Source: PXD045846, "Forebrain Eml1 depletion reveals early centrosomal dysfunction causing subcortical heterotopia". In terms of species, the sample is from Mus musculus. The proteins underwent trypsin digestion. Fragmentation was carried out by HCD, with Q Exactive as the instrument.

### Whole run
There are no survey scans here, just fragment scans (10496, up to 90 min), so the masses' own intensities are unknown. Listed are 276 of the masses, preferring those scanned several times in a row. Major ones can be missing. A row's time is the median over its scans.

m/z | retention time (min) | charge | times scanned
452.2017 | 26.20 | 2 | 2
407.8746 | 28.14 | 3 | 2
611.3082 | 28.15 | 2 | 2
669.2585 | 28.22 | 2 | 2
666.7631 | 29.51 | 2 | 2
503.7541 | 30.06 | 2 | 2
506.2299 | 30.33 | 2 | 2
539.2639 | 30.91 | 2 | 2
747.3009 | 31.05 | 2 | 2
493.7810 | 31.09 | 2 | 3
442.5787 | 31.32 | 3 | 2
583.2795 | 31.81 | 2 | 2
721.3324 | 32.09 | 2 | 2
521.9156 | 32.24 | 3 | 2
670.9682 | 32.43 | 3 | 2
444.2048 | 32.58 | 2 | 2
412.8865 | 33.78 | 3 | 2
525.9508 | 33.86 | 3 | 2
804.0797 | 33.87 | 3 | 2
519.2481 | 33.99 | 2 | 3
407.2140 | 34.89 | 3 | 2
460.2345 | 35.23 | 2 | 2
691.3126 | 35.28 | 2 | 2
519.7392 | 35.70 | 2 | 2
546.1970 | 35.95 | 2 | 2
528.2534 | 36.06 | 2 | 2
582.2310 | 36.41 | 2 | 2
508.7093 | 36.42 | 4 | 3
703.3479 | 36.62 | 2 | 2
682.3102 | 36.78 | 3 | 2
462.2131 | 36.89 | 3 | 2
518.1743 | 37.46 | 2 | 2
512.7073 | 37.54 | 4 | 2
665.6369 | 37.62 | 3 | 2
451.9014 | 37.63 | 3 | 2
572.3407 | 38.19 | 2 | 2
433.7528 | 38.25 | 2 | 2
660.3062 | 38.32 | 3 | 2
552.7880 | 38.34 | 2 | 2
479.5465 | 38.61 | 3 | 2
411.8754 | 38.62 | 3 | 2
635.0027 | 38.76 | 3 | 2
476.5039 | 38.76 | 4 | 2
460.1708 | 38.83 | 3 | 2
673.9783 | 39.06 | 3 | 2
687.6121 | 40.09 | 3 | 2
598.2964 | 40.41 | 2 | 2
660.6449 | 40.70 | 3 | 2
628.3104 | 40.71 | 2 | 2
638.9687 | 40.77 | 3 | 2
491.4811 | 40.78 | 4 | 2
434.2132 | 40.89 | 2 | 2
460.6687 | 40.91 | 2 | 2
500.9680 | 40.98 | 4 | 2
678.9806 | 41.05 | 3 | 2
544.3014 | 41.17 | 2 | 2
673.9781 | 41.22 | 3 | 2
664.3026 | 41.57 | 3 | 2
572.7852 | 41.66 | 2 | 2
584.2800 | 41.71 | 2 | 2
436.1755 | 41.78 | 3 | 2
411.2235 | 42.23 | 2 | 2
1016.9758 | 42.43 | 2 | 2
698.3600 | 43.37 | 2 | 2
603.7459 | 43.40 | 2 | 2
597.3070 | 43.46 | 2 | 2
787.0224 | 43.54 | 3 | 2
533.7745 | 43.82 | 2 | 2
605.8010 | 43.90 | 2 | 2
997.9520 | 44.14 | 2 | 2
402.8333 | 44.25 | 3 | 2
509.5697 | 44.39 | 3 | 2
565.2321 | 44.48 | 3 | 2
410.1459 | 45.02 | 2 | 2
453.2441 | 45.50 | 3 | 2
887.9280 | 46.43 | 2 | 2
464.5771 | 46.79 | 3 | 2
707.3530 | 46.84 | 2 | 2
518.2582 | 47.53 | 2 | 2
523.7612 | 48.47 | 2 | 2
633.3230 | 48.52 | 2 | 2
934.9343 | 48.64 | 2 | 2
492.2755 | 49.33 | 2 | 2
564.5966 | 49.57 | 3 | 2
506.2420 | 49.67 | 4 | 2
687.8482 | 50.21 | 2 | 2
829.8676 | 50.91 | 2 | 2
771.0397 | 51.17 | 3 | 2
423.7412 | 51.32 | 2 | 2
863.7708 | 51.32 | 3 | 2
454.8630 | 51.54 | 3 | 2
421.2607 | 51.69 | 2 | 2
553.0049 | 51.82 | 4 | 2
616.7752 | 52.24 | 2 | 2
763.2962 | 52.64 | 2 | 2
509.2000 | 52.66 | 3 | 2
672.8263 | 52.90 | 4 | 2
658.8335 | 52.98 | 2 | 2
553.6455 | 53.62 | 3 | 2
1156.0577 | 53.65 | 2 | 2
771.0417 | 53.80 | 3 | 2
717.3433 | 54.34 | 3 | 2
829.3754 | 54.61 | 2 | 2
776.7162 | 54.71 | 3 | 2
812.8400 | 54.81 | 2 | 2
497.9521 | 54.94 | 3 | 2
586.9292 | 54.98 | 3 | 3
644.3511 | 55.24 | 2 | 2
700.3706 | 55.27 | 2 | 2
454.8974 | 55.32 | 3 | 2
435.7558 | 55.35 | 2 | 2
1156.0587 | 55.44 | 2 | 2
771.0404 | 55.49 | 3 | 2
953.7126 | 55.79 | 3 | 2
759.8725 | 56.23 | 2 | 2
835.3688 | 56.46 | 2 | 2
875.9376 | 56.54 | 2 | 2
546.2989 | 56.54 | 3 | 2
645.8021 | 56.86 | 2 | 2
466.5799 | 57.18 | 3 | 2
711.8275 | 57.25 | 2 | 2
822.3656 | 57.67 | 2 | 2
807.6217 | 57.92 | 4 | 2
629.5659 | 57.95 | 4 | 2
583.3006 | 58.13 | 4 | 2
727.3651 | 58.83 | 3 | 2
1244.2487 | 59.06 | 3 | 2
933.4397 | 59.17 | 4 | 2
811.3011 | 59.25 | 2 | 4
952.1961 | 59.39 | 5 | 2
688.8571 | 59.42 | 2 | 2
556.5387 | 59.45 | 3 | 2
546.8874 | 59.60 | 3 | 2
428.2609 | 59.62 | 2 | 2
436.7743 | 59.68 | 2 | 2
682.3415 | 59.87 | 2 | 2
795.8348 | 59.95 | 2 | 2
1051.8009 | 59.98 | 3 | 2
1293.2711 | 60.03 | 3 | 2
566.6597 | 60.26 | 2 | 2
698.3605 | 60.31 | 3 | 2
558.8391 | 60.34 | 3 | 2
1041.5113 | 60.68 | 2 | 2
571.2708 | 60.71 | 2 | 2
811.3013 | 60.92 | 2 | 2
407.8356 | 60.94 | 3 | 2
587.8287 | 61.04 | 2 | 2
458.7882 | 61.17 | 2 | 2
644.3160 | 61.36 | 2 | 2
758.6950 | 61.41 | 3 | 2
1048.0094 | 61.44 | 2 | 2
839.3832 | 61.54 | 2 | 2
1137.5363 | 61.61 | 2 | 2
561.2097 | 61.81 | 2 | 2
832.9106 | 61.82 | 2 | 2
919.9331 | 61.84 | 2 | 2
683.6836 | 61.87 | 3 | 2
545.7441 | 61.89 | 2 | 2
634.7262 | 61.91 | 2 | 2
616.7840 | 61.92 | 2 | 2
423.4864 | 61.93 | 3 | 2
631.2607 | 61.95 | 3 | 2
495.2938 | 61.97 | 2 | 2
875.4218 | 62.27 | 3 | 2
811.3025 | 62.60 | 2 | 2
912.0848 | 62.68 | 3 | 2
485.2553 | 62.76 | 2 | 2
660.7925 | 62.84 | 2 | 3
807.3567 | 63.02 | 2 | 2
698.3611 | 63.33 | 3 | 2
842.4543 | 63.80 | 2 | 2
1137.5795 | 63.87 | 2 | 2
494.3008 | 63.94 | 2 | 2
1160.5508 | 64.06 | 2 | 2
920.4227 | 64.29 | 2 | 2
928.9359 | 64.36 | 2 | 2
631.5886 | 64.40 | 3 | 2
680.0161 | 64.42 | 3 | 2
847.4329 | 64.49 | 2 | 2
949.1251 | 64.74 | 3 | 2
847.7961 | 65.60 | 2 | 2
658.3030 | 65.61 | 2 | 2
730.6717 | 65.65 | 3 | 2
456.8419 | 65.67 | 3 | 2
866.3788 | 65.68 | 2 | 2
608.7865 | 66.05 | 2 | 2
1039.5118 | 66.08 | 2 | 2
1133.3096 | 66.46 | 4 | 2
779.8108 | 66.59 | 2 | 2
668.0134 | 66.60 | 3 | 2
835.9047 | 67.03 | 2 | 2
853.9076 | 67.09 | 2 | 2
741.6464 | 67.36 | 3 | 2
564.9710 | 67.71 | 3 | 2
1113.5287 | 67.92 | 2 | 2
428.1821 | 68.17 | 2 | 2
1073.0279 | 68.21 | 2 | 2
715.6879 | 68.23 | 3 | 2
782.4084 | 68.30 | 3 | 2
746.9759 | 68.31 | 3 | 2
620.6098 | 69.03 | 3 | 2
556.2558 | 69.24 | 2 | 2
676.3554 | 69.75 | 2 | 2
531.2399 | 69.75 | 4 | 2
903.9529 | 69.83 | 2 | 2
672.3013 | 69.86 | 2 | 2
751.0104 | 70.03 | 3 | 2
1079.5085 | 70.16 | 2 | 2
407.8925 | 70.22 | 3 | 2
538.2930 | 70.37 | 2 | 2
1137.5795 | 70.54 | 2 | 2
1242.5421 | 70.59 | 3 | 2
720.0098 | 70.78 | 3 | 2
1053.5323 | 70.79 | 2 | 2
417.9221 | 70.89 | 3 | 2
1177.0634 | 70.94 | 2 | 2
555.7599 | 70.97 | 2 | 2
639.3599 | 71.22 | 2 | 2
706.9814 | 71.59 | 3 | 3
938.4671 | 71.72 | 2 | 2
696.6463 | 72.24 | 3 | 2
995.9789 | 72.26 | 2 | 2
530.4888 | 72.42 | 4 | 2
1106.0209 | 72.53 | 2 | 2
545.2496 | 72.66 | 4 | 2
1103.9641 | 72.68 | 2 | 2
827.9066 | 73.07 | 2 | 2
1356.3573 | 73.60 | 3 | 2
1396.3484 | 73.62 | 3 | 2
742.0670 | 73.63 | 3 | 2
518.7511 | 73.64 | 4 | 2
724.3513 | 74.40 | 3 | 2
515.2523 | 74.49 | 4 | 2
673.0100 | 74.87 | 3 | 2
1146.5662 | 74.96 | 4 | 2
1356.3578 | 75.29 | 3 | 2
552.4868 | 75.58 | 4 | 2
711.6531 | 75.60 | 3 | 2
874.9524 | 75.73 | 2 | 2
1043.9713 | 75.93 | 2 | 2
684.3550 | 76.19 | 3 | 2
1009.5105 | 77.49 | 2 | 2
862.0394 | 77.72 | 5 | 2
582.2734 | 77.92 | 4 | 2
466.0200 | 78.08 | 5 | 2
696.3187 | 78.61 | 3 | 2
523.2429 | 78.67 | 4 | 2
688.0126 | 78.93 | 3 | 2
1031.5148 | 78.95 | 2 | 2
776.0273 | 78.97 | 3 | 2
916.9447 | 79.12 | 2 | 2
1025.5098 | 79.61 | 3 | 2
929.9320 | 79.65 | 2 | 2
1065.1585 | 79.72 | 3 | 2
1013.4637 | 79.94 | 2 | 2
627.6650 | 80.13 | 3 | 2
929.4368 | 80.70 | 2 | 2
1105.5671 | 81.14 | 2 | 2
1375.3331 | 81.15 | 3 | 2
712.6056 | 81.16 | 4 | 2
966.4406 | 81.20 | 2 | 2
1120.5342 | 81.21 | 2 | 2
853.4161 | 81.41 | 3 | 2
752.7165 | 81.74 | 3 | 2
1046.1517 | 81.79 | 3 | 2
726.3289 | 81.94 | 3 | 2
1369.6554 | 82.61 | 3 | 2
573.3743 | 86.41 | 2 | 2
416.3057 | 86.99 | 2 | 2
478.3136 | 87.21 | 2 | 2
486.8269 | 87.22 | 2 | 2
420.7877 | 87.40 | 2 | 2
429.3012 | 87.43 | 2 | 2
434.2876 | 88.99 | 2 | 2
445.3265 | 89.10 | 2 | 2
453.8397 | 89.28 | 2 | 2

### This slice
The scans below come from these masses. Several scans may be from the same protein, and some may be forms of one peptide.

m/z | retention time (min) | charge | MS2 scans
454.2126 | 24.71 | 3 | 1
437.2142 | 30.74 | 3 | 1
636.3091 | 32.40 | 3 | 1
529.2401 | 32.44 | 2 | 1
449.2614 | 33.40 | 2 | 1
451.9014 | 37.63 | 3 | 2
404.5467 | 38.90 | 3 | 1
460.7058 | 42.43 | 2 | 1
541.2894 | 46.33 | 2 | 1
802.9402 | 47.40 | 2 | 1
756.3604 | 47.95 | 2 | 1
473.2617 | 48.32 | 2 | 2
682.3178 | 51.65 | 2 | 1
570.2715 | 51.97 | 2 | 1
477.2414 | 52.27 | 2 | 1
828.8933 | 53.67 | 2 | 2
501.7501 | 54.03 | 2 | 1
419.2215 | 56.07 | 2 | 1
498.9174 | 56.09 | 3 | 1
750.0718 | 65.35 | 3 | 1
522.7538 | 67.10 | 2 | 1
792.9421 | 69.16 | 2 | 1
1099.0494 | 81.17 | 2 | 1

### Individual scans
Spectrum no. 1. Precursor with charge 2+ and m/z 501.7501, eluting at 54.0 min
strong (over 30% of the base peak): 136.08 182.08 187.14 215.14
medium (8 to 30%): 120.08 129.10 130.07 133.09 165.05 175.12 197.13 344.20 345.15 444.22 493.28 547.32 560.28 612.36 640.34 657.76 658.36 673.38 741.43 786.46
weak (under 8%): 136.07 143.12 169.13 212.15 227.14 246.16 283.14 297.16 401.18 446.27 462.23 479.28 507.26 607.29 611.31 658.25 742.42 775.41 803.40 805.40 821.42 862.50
Peak assignments: nothing assigned
Likeliest peptide: none found

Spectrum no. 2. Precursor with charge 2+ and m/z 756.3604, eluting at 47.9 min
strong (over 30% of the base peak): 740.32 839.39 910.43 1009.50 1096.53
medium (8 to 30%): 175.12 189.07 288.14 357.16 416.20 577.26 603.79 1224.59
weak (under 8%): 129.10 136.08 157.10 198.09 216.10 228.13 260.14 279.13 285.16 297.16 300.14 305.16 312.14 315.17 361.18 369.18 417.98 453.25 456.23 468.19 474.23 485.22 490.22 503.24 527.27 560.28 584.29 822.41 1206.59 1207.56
Peak assignments: 175.12 y1 +R, 361.18 y3 +AD, 490.22 y4 +E, 577.26 y5 +S, 740.32 y6 +Y, 839.39 y7 +V, 910.43 y8 +A, 1009.50 y9 +V, 1096.53 y10 +S, 1224.59 y11 +Q, 189.07 b2 +MG, 288.14 b3 +V, 416.20 b4 +Q, 1206.59 y11-H2O, 1207.56 y11-NH3, 603.79 y11-H2O²⁺, 485.22 b5-H2O, 584.29 b6-H2O, 260.14 a3, 129.10 int(GV-CO), 157.10 int(GV), 198.09 int(QS-H2O), 216.10 int(QS), 228.13 int(VQ), 285.16 int(GVQ), 297.16 int(VQS-H2O), 315.17 int(VQS), 136.08 imm. Y
Likeliest peptide: MGVQSVAVYSEADR
Est. probability: 99%

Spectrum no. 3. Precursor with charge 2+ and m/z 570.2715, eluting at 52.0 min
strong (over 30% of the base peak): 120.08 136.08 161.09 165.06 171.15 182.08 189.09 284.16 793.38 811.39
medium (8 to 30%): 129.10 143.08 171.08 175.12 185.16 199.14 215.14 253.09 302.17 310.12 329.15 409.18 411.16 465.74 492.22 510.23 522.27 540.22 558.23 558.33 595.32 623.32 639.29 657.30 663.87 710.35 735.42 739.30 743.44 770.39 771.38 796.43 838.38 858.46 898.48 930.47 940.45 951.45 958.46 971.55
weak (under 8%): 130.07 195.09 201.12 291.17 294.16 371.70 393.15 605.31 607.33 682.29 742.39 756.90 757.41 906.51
Peak assignments: nothing assigned
Likeliest peptide: unassigned

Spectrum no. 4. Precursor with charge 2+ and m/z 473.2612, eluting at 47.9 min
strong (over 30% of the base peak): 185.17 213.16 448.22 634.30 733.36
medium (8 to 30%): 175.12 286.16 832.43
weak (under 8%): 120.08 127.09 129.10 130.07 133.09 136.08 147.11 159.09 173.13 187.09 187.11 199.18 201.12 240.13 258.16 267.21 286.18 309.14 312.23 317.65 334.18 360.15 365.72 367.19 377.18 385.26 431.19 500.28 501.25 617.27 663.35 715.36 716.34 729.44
Peak assignments: 175.12 y1 +R, 377.18 y3 +SD, 448.22 y4 +A, 634.30 y5 +W, 317.65 y5²⁺, 733.36 y6 +V, 367.19 y6²⁺, 832.43 y7 +V, 213.16 b2 +LV, 312.23 b3 +V, 360.15 y3-NH3, 431.19 y4-NH3, 617.27 y5-NH3, 309.14 y5-NH3²⁺, 715.36 y6-H2O, 716.34 y6-NH3, 185.17 a2, 258.16 int(VW-CO), 286.16 int(VW), 159.09 imm. W
Likeliest peptide: LVVWASDR
Est. probability: 99%

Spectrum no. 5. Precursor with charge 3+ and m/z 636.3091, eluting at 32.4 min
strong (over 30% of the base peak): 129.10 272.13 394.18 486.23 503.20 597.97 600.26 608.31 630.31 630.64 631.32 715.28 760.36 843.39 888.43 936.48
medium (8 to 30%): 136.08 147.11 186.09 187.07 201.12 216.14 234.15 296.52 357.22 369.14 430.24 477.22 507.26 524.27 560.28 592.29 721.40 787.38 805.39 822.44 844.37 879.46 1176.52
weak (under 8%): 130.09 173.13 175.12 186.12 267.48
Peak assignments: 147.11 y1 +K, 234.15 y2 +S, 394.18 y3 +C[Carbamidomethyl], 507.26 y4 +L, 608.31 y5 +T, 721.40 y6 +L, 822.44 y7 +T, 879.46 y8 +G, 936.48 y9 +G, 597.97 y16³⁺, 503.20 b4, 600.26 b5 +P, 715.28 b6 +D, 843.39 b7 +K, 486.23 b8²⁺ +Q, 129.10 y1-H2O, 130.09 y1-NH3, 216.14 y2-H2O, 524.27 y10-NH3²⁺, 477.22 b8-H2O²⁺, 630.31 prec-H2O³⁺, 630.64 prec-NH3³⁺, 186.09 int(QG)
Likeliest peptide: DC[Carbamidomethyl]RAPDKQGGTLTLC[Carbamidomethyl]SK
Est. probability: 99%

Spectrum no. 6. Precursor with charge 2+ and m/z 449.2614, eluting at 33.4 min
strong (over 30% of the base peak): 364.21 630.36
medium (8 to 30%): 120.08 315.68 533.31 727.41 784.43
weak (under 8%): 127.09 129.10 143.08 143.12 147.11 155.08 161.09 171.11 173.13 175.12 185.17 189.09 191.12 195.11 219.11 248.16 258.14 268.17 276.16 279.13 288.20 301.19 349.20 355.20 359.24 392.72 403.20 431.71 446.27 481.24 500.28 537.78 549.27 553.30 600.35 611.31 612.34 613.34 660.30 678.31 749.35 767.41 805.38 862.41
Peak assignments: 175.12 y1 +R, 288.20 y2 +I, 359.24 y3 +A, 446.27 y4 +S, 533.31 y5 +S, 630.36 y6 +P, 315.68 y6²⁺, 727.41 y7 +P, 364.21 y7²⁺, 784.43 y8 +G, 392.72 y8²⁺, 171.11 b2 +IG, 268.17 b3 +P, 612.34 y6-H2O, 613.34 y6-NH3, 355.20 y7-H2O²⁺, 767.41 y8-NH3, 143.12 a2, 127.09 int(GP-CO), 155.08 int(GP), 195.11 int(PP), 553.30 int(PPSSAI)
Likeliest peptide: IGPPSSAIR
Est. probability: 99%

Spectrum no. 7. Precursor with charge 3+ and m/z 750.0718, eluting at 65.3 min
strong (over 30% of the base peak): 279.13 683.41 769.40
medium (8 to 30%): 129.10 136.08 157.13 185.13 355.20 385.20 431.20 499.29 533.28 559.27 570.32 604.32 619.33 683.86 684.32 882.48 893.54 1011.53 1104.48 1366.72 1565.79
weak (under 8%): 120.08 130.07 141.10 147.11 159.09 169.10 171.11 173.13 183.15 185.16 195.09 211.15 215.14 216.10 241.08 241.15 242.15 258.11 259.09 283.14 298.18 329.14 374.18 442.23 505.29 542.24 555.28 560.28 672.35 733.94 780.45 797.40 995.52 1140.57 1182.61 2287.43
Peak assignments: 374.18 y3 +HAF, 431.20 y4 +G, 559.27 y5 +Q, 672.35 y6 +L, 769.40 y7 +P, 385.20 y7²⁺, 882.48 y8 +I, 1011.53 y9 +E, 1140.57 y10 +E, 1565.79 y14, 185.13 b2 +IA, 442.23 b5 +AGE, 570.32 b6 +K, 683.41 b7 +I, 780.45 b8 +P, 893.54 b9 +L, 1366.72 b13, 683.86 b13²⁺, 542.24 y5-NH3, 157.13 a2, 183.15 int(IP-CO), 195.09 int(GH), 211.15 int(IP), 216.10 int(SQ), 241.08 int(EE-H2O), 242.15 int(LQ), 258.11 int(QE), 259.09 int(EE), 298.18 int(PLS), 329.14 int(AAGE), 533.28 int(PLQGH), 555.28 int(PLSQE), 604.32 int(PLQGHA), 684.32 int(PLSQEE), 120.08 imm. F
Likeliest peptide: IAAGEKIPLSQEEIPLQGHAF
Est. probability: 99%

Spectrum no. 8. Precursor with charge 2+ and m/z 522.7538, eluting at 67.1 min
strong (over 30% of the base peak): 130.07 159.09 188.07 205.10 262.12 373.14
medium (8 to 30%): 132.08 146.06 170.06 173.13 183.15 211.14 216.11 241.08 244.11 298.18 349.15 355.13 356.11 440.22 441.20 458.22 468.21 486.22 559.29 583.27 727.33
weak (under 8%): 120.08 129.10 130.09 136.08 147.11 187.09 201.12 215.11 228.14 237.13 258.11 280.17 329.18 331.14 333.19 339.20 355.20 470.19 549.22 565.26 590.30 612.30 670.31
Peak assignments: 205.10 y1 +W, 262.12 y2 +G, 349.15 y3 +S, 559.29 y5 +PI, 258.11 b2 +QE, 373.14 b3 +D, 486.22 b4 +I, 583.27 b5 +P, 187.09 y1-H2O, 244.11 y2-H2O, 331.14 y3-H2O, 241.08 b2-NH3, 355.13 b3-H2O, 356.11 b3-NH3, 468.21 b4-H2O, 565.26 b5-H2O, 458.22 a4, 173.13 int(IS-CO), 183.15 int(IP-CO), 201.12 int(IS), 211.14 int(IP), 280.17 int(PIS-H2O), 298.18 int(PIS), 355.20 int(PISG), 159.09 imm. W
Likeliest peptide: QEDIPISGW
Est. probability: 99%

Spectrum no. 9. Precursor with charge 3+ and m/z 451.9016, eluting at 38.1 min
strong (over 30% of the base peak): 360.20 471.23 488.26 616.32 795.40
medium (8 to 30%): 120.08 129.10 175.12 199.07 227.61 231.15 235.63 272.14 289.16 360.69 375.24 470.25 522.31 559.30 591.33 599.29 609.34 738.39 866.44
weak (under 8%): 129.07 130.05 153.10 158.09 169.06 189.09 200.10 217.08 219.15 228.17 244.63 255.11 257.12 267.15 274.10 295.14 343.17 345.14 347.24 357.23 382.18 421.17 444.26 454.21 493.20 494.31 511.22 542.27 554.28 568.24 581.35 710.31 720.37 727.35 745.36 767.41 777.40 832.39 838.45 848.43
Peak assignments: 175.12 y1 +R, 289.16 y2 +N, 360.20 y3 +A, 488.26 y4 +Q, 244.63 y4²⁺, 559.30 y5 +A, 616.32 y6 +G, 745.36 y7 +E, 832.39 y8 +S, 228.17 b2 +KV, 375.24 b3 +F, 522.31 b4 +F, 609.34 b5 +S, 738.39 b6 +E, 795.40 b7 +G, 866.44 b8 +A, 158.09 y1-NH3, 272.14 y2-NH3, 343.17 y3-NH3, 470.25 y4-H2O, 471.23 y4-NH3, 542.27 y5-NH3, 599.29 y6-NH3, 727.35 y7-H2O, 357.23 b3-H2O, 591.33 b5-H2O, 720.37 b6-H2O, 360.69 b6-H2O²⁺, 777.40 b7-H2O, 848.43 b8-H2O, 347.24 a3, 494.31 a4, 581.35 a5, 767.41 a7, 838.45 a8, 129.07 int(GA), 189.09 int(SE-CO), 199.07 int(SE-H2O), 200.10 int(AQ), 217.08 int(SE), 257.12 int(GAQ), 267.15 int(FF-CO), 274.10 int(SEG), 295.14 int(FF), 345.14 int(SEGA), 382.18 int(FFS), 421.17 int(FSEG), 511.22 int(FFSE), 120.08 imm. F
Likeliest peptide: KVFFSEGAQANR
Est. probability: 99%

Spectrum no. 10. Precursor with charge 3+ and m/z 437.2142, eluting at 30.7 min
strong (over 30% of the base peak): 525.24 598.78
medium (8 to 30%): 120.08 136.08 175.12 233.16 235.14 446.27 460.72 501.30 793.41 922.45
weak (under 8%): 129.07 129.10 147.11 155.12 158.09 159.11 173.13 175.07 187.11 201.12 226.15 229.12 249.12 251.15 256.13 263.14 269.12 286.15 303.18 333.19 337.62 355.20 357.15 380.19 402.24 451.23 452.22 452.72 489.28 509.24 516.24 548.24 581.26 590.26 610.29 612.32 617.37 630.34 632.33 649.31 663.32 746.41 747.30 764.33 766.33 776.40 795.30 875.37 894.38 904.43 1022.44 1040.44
Peak assignments: 175.12 y1 +R, 303.18 y2 +Q, 402.24 y3 +V, 489.28 y4 +S, 649.31 y5 +C[Carbamidomethyl], 764.33 y6 +D, 460.72 y7²⁺ +R, 525.24 y8²⁺ +E, 598.78 y9²⁺ +F, 158.09 y1-NH3, 286.15 y2-NH3, 747.30 y6-NH3, 516.24 y8-H2O²⁺, 590.26 y9-NH3²⁺, 233.16 a2, 159.11 int(SV-CO), 187.11 int(SV), 548.24 int(FERD), 120.08 imm. F
Likeliest peptide: LFERDC[Carbamidomethyl]SVQR
Est. probability: 99%

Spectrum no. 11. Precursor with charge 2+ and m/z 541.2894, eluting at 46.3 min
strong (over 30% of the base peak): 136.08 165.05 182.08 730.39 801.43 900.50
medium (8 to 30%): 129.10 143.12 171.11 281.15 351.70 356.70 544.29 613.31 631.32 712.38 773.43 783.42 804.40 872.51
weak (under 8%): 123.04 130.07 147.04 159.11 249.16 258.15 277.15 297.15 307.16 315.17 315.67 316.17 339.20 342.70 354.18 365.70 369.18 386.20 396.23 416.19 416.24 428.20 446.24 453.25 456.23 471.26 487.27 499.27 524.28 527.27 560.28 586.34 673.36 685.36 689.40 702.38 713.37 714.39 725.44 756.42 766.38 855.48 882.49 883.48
Peak assignments: 182.08 y1 +Y, 281.15 y2 +V, 544.29 b5, 631.32 b6 +S, 316.17 b6²⁺, 730.39 b7 +V, 365.70 b7²⁺, 801.43 b8 +A, 900.50 b9 +V, 527.27 b5-NH3, 613.31 b6-H2O, 307.16 b6-H2O²⁺, 712.38 b7-H2O, 356.70 b7-H2O²⁺, 783.42 b8-H2O, 882.49 b9-H2O, 883.48 b9-NH3, 773.43 a8, 872.51 a9, 143.12 int(VA-CO), 171.11 int(VA), 258.15 int(SVA), 297.15 int(VQS-H2O), 315.17 int(VQS), 386.20 int(QSVA), 136.08 imm. Y
Likeliest peptide: KMGVQSVAVY
Est. probability: 99%

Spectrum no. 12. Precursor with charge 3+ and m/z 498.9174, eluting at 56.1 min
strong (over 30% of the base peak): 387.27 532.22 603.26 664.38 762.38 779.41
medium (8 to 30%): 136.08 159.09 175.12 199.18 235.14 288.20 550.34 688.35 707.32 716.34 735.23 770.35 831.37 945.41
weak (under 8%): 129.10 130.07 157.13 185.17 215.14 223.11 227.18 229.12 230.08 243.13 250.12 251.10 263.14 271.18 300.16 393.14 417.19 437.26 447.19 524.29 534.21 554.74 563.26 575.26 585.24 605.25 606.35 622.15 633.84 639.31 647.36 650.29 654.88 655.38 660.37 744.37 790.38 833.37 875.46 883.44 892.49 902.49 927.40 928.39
Peak assignments: 175.12 y1 +R, 288.20 y2 +I, 387.27 y3 +V, 550.34 y4 +Y, 664.38 y5 +N, 779.41 y6 +D, 892.49 y7 +L, 417.19 b3 +RME, 532.22 b4 +D, 603.26 b5 +A, 716.34 b6 +L, 831.37 b7 +D, 945.41 b8 +N, 554.74 b9²⁺ +Y, 271.18 y2-NH3, 647.36 y5-NH3, 762.38 y6-NH3, 875.46 y7-NH3, 585.24 b5-H2O, 927.40 b8-H2O, 575.26 a5, 688.35 a6, 229.12 int(LD), 230.08 int(DN), 235.14 int(YV-CO), 263.14 int(YV), 300.16 int(DAL), 393.14 int(DNY), 136.08 imm. Y
Likeliest peptide: RMEDALDNYVIR
Est. probability: 99%

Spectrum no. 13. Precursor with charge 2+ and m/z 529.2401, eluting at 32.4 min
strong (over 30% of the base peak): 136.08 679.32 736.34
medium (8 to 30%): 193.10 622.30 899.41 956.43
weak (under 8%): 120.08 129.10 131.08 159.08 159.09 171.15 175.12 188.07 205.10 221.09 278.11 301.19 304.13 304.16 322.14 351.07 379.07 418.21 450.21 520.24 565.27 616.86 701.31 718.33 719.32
Peak assignments: 175.12 y1 +R, 304.16 y2 +E, 418.21 y3 +N, 565.27 y4 +F, 622.30 y5 +G, 679.32 y6 +G, 736.34 y7 +G, 899.41 y8 +Y, 450.21 y8²⁺, 956.43 y9 +G, 159.08 b2 +TG, 322.14 b3 +Y, 718.33 y7-H2O, 719.32 y7-NH3, 304.13 b3-H2O, 131.08 a2, 520.24 prec-H2O²⁺, 193.10 int(GY-CO), 205.10 int(GF), 221.09 int(GY), 278.11 int(GYG), 120.08 imm. F, 136.08 imm. Y
Likeliest peptide: TGYGGGFNER
Est. probability: 99%

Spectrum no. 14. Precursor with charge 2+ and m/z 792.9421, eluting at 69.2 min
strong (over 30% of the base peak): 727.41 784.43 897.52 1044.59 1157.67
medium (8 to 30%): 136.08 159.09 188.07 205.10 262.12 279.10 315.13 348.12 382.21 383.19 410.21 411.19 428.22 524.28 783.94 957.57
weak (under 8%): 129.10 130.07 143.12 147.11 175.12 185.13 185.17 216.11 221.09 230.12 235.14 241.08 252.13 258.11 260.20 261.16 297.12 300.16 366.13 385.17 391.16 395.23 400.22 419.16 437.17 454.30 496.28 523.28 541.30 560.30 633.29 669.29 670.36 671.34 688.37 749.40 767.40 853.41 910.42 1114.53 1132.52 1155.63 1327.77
Against scan 6, this peptide measures about 687.36 Da heavier. Recurring here: scan 6's y1, y7 and y8.
Peak assignments: 175.12 y1 +R, 727.41 y7, 784.43 y8 +G, 897.52 y9 +I, 1044.59 y10 +F, 1157.67 y11 +I, 1327.77 y13 +GI, 258.11 b2 +QE, 315.13 b3 +G, 428.22 b4 +I, 541.30 b5 +I, 688.37 b6 +F, 767.40 y8-NH3, 241.08 b2-NH3, 297.12 b3-H2O, 410.21 b4-H2O, 411.19 b4-NH3, 523.28 b5-H2O, 524.28 b5-NH3, 670.36 b6-H2O, 671.34 b6-NH3, 230.12 a2, 400.22 a4, 783.94 prec-H2O²⁺, 185.13 int(AI), 252.13 int(GPP), 261.16 int(IF), 300.16 int(EGI)
Likeliest peptide: QEGIIFIGPPSSAIR
Est. probability: 99%

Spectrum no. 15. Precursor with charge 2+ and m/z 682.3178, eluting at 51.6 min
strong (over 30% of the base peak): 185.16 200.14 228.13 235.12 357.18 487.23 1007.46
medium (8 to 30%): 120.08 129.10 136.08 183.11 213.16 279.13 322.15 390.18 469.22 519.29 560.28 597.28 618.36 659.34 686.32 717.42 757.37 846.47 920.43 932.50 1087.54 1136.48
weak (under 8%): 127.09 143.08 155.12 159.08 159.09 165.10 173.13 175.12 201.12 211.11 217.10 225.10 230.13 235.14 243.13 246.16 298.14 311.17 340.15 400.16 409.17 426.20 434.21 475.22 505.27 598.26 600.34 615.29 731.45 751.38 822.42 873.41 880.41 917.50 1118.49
Peak assignments: 390.18 y3 +HSF, 487.23 y4 +P, 615.29 y5 +Q, 686.32 y6 +A, 757.37 y7 +A, 920.43 y8 +Y, 1007.46 y9 +S, 228.13 b2 +NL, 357.18 b3 +E, 469.22 y4-H2O, 597.28 y5-H2O, 598.26 y5-NH3, 1118.49 y10-H2O, 211.11 b2-NH3, 340.15 b3-NH3, 426.20 b4-H2O, 200.14 a2, 143.08 int(AA), 225.10 int(HS), 235.12 int(PH), 243.13 int(LE), 120.08 imm. F, 136.08 imm. Y
Likeliest peptide: NLESYAAQPHSF
Est. probability: 99%

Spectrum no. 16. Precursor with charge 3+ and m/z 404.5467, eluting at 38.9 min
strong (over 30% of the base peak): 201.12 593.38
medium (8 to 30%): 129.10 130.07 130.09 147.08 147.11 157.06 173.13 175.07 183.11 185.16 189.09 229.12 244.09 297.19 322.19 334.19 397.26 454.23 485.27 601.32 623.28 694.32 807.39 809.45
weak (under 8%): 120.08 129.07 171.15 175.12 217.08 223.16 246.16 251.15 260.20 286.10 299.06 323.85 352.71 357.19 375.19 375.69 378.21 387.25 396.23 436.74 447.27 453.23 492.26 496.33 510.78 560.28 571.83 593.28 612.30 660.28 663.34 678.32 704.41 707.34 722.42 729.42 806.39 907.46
Peak assignments: 147.11 y1 +K, 260.20 y2 +I, 397.26 y3 +H, 496.33 y4 +V, 593.38 y5 +P, 297.19 y5²⁺, 722.42 y6 +E, 809.45 y7 +S, 492.26 y9²⁺ +SS, 229.12 b2 +DL, 129.10 y1-H2O, 130.09 y1-NH3, 704.41 y6-H2O, 352.71 y6-H2O²⁺, 201.12 a2, 147.08 int(SS-CO), 157.06 int(SS-H2O), 175.07 int(SS), 189.09 int(SE-CO), 217.08 int(SE), 223.16 int(HI-CO), 251.15 int(HI), 334.19 int(PVH), 375.19 int(LSSS), 447.27 int(PVHI)
Likeliest peptide: DLSSSEPVHIK
Est. probability: 99%

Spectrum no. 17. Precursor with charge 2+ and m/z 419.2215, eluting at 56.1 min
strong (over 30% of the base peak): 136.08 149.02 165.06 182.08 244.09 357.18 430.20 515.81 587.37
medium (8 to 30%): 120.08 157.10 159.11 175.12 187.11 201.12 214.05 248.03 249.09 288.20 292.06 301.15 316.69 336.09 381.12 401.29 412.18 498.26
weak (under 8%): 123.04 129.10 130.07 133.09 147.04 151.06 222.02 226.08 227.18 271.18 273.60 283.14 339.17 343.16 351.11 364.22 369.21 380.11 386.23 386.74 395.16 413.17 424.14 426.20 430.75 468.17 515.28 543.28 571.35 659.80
Peak assignments: 182.08 y1 +Y, 187.11 b2 +SV, 301.15 b3 +N, 430.20 b4 +E, 543.28 b5 +L, 283.14 b3-H2O, 412.18 b4-H2O, 413.17 b4-NH3, 159.11 a2, 515.28 a5, 339.17 int(NEL-H2O), 343.16 int(VNE), 357.18 int(NEL), 136.08 imm. Y
Likeliest peptide: SVNELIY
Est. probability: 95%

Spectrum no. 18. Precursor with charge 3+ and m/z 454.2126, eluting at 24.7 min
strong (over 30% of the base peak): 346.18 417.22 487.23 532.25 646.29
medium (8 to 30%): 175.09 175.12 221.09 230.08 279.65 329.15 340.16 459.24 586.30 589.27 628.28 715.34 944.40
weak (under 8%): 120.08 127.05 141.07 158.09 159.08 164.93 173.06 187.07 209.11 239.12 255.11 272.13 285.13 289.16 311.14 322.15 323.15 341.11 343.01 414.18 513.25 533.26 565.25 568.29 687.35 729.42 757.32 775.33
Peak assignments: 175.12 y1 +R, 289.16 y2 +N, 346.18 y3 +G, 417.22 y4 +A, 209.11 y4²⁺, 532.25 y5 +D, 589.27 y6 +G, 646.29 y7 +G, 775.33 y8 +E, 340.16 b3 +TTH, 487.23 b4 +F, 586.30 b5 +V, 715.34 b6 +E, 944.40 b9 +GGD, 158.09 y1-NH3, 272.13 y2-NH3, 329.15 y3-NH3, 628.28 y7-H2O, 757.32 y8-H2O, 322.15 b3-H2O, 568.29 b5-H2O, 459.24 a4, 687.35 a6, 159.08 int(EG-CO), 173.06 int(GD), 187.07 int(EG), 230.08 int(GGD), 239.12 int(TH), 285.13 int(HF), 513.25 int(HFVE), 120.08 imm. F
Likeliest peptide: TTHFVEGGDAGNR
Est. probability: 99%

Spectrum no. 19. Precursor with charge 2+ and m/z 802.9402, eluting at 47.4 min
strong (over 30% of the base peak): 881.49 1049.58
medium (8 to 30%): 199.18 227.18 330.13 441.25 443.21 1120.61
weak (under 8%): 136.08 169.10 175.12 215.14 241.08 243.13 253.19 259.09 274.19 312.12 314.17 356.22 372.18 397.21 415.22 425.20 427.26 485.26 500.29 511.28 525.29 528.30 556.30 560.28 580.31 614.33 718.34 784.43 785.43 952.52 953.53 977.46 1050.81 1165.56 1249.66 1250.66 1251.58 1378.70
Peak assignments: 175.12 y1 +R, 274.19 y2 +V, 500.29 y4 +PE, 614.33 y5 +N, 784.43 y7 +GI, 881.49 y8 +P, 441.25 y8²⁺, 952.52 y9 +A, 1049.58 y10 +P, 525.29 y10²⁺, 1120.61 y11 +A, 1249.66 y12 +E, 1378.70 y13 +E, 227.18 b2 +II, 356.22 b3 +E, 485.26 b4 +E, 556.30 b5 +A, 199.18 a2, 169.10 int(AP), 215.14 int(IE-CO), 241.08 int(EE-H2O), 243.13 int(IE), 259.09 int(EE), 312.12 int(EEA-H2O), 330.13 int(EEA), 372.18 int(IEE), 443.21 int(IEEA), 1250.66 y12+i
Likeliest peptide: IIEEAPAPGINPEVR
Est. probability: 90%

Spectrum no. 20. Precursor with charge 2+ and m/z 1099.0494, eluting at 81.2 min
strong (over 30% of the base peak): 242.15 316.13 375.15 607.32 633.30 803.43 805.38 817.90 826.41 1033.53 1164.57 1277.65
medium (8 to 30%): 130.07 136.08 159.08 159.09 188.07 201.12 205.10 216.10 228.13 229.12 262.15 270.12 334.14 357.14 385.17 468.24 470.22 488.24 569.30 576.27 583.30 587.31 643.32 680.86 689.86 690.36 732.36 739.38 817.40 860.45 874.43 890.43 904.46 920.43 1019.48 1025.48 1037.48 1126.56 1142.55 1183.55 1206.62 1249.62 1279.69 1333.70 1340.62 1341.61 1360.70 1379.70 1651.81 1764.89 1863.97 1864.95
Peak assignments: 205.10 y1 +W, 334.14 y2 +E, 920.43 y8, 242.15 b2 +LQ, 607.32 b5 +VEH, 803.43 b7 +PV, 1033.53 b9 +TE, 1164.57 b10 +M, 1277.65 b11 +I, 689.86 b12²⁺ +T, 1651.81 b15 +GTD, 826.41 b15²⁺, 1764.89 b16 +L, 1863.97 b17 +V, 316.13 y2-H2O, 1360.70 b12-H2O, 680.86 b12-H2O²⁺, 817.40 b15-H2O²⁺, 817.90 b15-NH3²⁺, 874.43 b16-NH3²⁺, 159.08 int(TG), 201.12 int(VT), 228.13 int(QV), 229.12 int(VE), 375.15 int(TGTD), 159.09 imm. W, 690.36 b12²⁺+i
Likeliest peptide: LQVEHPVTEMITGTDLVEW
Est. probability: 99%

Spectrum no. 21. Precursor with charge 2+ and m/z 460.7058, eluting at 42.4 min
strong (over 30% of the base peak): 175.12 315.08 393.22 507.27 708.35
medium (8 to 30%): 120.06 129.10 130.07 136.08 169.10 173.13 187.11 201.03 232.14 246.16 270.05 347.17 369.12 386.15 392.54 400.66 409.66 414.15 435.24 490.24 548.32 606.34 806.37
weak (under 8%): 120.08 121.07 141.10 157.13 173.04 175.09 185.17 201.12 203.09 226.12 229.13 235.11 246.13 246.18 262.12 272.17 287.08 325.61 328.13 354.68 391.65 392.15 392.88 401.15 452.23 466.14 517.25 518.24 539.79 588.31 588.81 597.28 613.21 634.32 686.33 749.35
Peak assignments: 175.12 y1 +R, 246.16 y2 +A, 393.22 y3 +F, 507.27 y4 +N, 606.34 y5 +V, 201.03 b2 +C[Pyro-carbamidomethyl]G, 315.08 b3 +N, 414.15 b4 +V, 229.13 y2-NH3, 490.24 y4-NH3, 173.04 a2, 287.08 a3, 386.15 a4, 262.12 int(NF), 120.08 imm. F
Likeliest peptide: C[Pyro-carbamidomethyl]GNVNFAR
Est. probability: 75%

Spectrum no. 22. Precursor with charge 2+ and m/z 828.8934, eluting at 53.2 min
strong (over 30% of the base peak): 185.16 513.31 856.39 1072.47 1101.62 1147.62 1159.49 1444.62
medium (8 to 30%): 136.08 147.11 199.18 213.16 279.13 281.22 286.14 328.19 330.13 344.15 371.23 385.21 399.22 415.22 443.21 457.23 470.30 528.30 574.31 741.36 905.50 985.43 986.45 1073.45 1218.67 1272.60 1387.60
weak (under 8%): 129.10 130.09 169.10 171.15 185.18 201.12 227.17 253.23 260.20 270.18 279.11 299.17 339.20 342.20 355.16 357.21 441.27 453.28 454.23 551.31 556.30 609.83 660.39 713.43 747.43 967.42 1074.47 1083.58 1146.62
Peak assignments: 147.11 y1 +K, 260.20 y2 +L, 741.36 y6, 856.39 y7 +D, 985.43 y8 +E, 1072.47 y9 +S, 1159.49 y10 +S, 1387.60 y12 +DL, 1444.62 y13 +G, 213.16 b2 +VL, 270.18 b3 +G, 385.21 b4 +D, 129.10 y1-H2O, 130.09 y1-NH3, 967.42 y8-H2O, 185.16 a2, 357.21 a4, 201.12 int(LS), 286.14 int(LGD), 399.22 int(LGDL), 136.08 imm. Y
Likeliest peptide: VLGDLSSEDGC[Carbamidomethyl]TYLK
Est. probability: 99%

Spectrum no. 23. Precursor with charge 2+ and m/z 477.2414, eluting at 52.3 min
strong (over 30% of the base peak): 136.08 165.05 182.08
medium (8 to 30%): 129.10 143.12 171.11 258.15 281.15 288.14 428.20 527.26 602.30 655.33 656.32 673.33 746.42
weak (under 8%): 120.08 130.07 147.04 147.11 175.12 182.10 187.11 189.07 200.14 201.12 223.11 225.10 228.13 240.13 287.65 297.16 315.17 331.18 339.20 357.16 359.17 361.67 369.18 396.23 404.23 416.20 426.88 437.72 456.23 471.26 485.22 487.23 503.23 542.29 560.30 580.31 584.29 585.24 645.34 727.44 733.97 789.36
Against scan 11, the neutral mass is about 128.10 Da lighter. The peaks in common include that scan's y1 and y2. Shifted by that mass: that scan's b5 to 416.20 (b4 here), b6 to 503.23 (b5 here), b7 to 602.30 (b6 here), b8 to 673.33 (b7 here).
Peak assignments: 182.08 y1 +Y, 281.15 y2 +V, 189.07 b2 +MG, 288.14 b3 +V, 416.20 b4 +Q, 503.23 b5 +S, 602.30 b6 +V, 673.33 b7 +A, 485.22 b5-H2O, 584.29 b6-H2O, 655.33 b7-H2O, 645.34 a7, 143.12 int(VA-CO), 171.11 int(VA), 187.11 int(SV), 200.14 int(VQ-CO), 228.13 int(VQ), 240.13 int(SVA-H2O), 258.15 int(SVA), 297.16 int(VQS-H2O), 315.17 int(VQS), 136.08 imm. Y
Likeliest peptide: MGVQSVAVY
Est. probability: 99%

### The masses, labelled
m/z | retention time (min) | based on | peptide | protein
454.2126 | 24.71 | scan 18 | TTHFVEGGDAGNR | Rpl7
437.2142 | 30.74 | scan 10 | LFERDC[Carbamidomethyl]SVQR | Mccc1
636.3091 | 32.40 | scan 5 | DC[Carbamidomethyl]RAPDKQGGTLTLC[Carbamidomethyl]SK | gag
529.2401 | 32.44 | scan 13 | TGYGGGFNER | Zranb2
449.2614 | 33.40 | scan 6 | IGPPSSAIR | Mccc1
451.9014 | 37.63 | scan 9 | KVFFSEGAQANR | Mccc1
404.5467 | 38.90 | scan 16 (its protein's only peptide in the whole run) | DLSSSEPVHIK | Noc3l (rests on one peptide)
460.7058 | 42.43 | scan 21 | C[Pyro-carbamidomethyl]GNVNFAR (uncertain) | Zranb2, if the peptide is right
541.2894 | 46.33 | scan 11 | KMGVQSVAVY | Mccc1
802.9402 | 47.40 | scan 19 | IIEEAPAPGINPEVR | Mccc1
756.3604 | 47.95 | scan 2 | MGVQSVAVYSEADR | Mccc1
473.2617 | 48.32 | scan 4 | LVVWASDR | Mccc1
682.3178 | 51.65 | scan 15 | NLESYAAQPHSF | Ppan
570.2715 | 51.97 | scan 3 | unknown | -
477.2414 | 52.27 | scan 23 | MGVQSVAVY | Mccc1
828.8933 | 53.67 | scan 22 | VLGDLSSEDGC[Carbamidomethyl]TYLK | Mccc1
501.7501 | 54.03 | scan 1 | unknown | -
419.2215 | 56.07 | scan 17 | SVNELIY | Rpl7
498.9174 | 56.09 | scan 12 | RMEDALDNYVIR | Pcca
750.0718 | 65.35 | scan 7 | IAAGEKIPLSQEEIPLQGHAF | Mccc1
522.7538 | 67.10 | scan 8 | QEDIPISGW | Pcca
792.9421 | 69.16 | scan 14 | QEGIIFIGPPSSAIR | Mccc1
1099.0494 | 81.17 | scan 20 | LQVEHPVTEMITGTDLVEW | Mccc1

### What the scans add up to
- Scans 2, 4, 6, 7, 9, 10, 11, 14, 19, 20, 22 and 23: 12 peptides of Methylcrotonoyl-CoA carboxylase subunit alpha, mitochondrial (Mccc1, Q99MR8). These scans cover residues 66-80, 140-154, 267-276, 281-295, 336-354, 358-378, 433-440, 581-595 and 692-703 of its 717 residues.
- Scans 8 and 12: 2 peptides of Propionyl-CoA carboxylase alpha chain, mitochondrial (Pcca, Q91ZA3). These scans cover residues 382-390 and 461-472 of its 724 residues.
- Scans 17 and 18: 2 peptides of Large ribosomal subunit protein uL30 (Rpl7, P14148). These scans cover residues 171-177 and 246-258 of its 270 residues.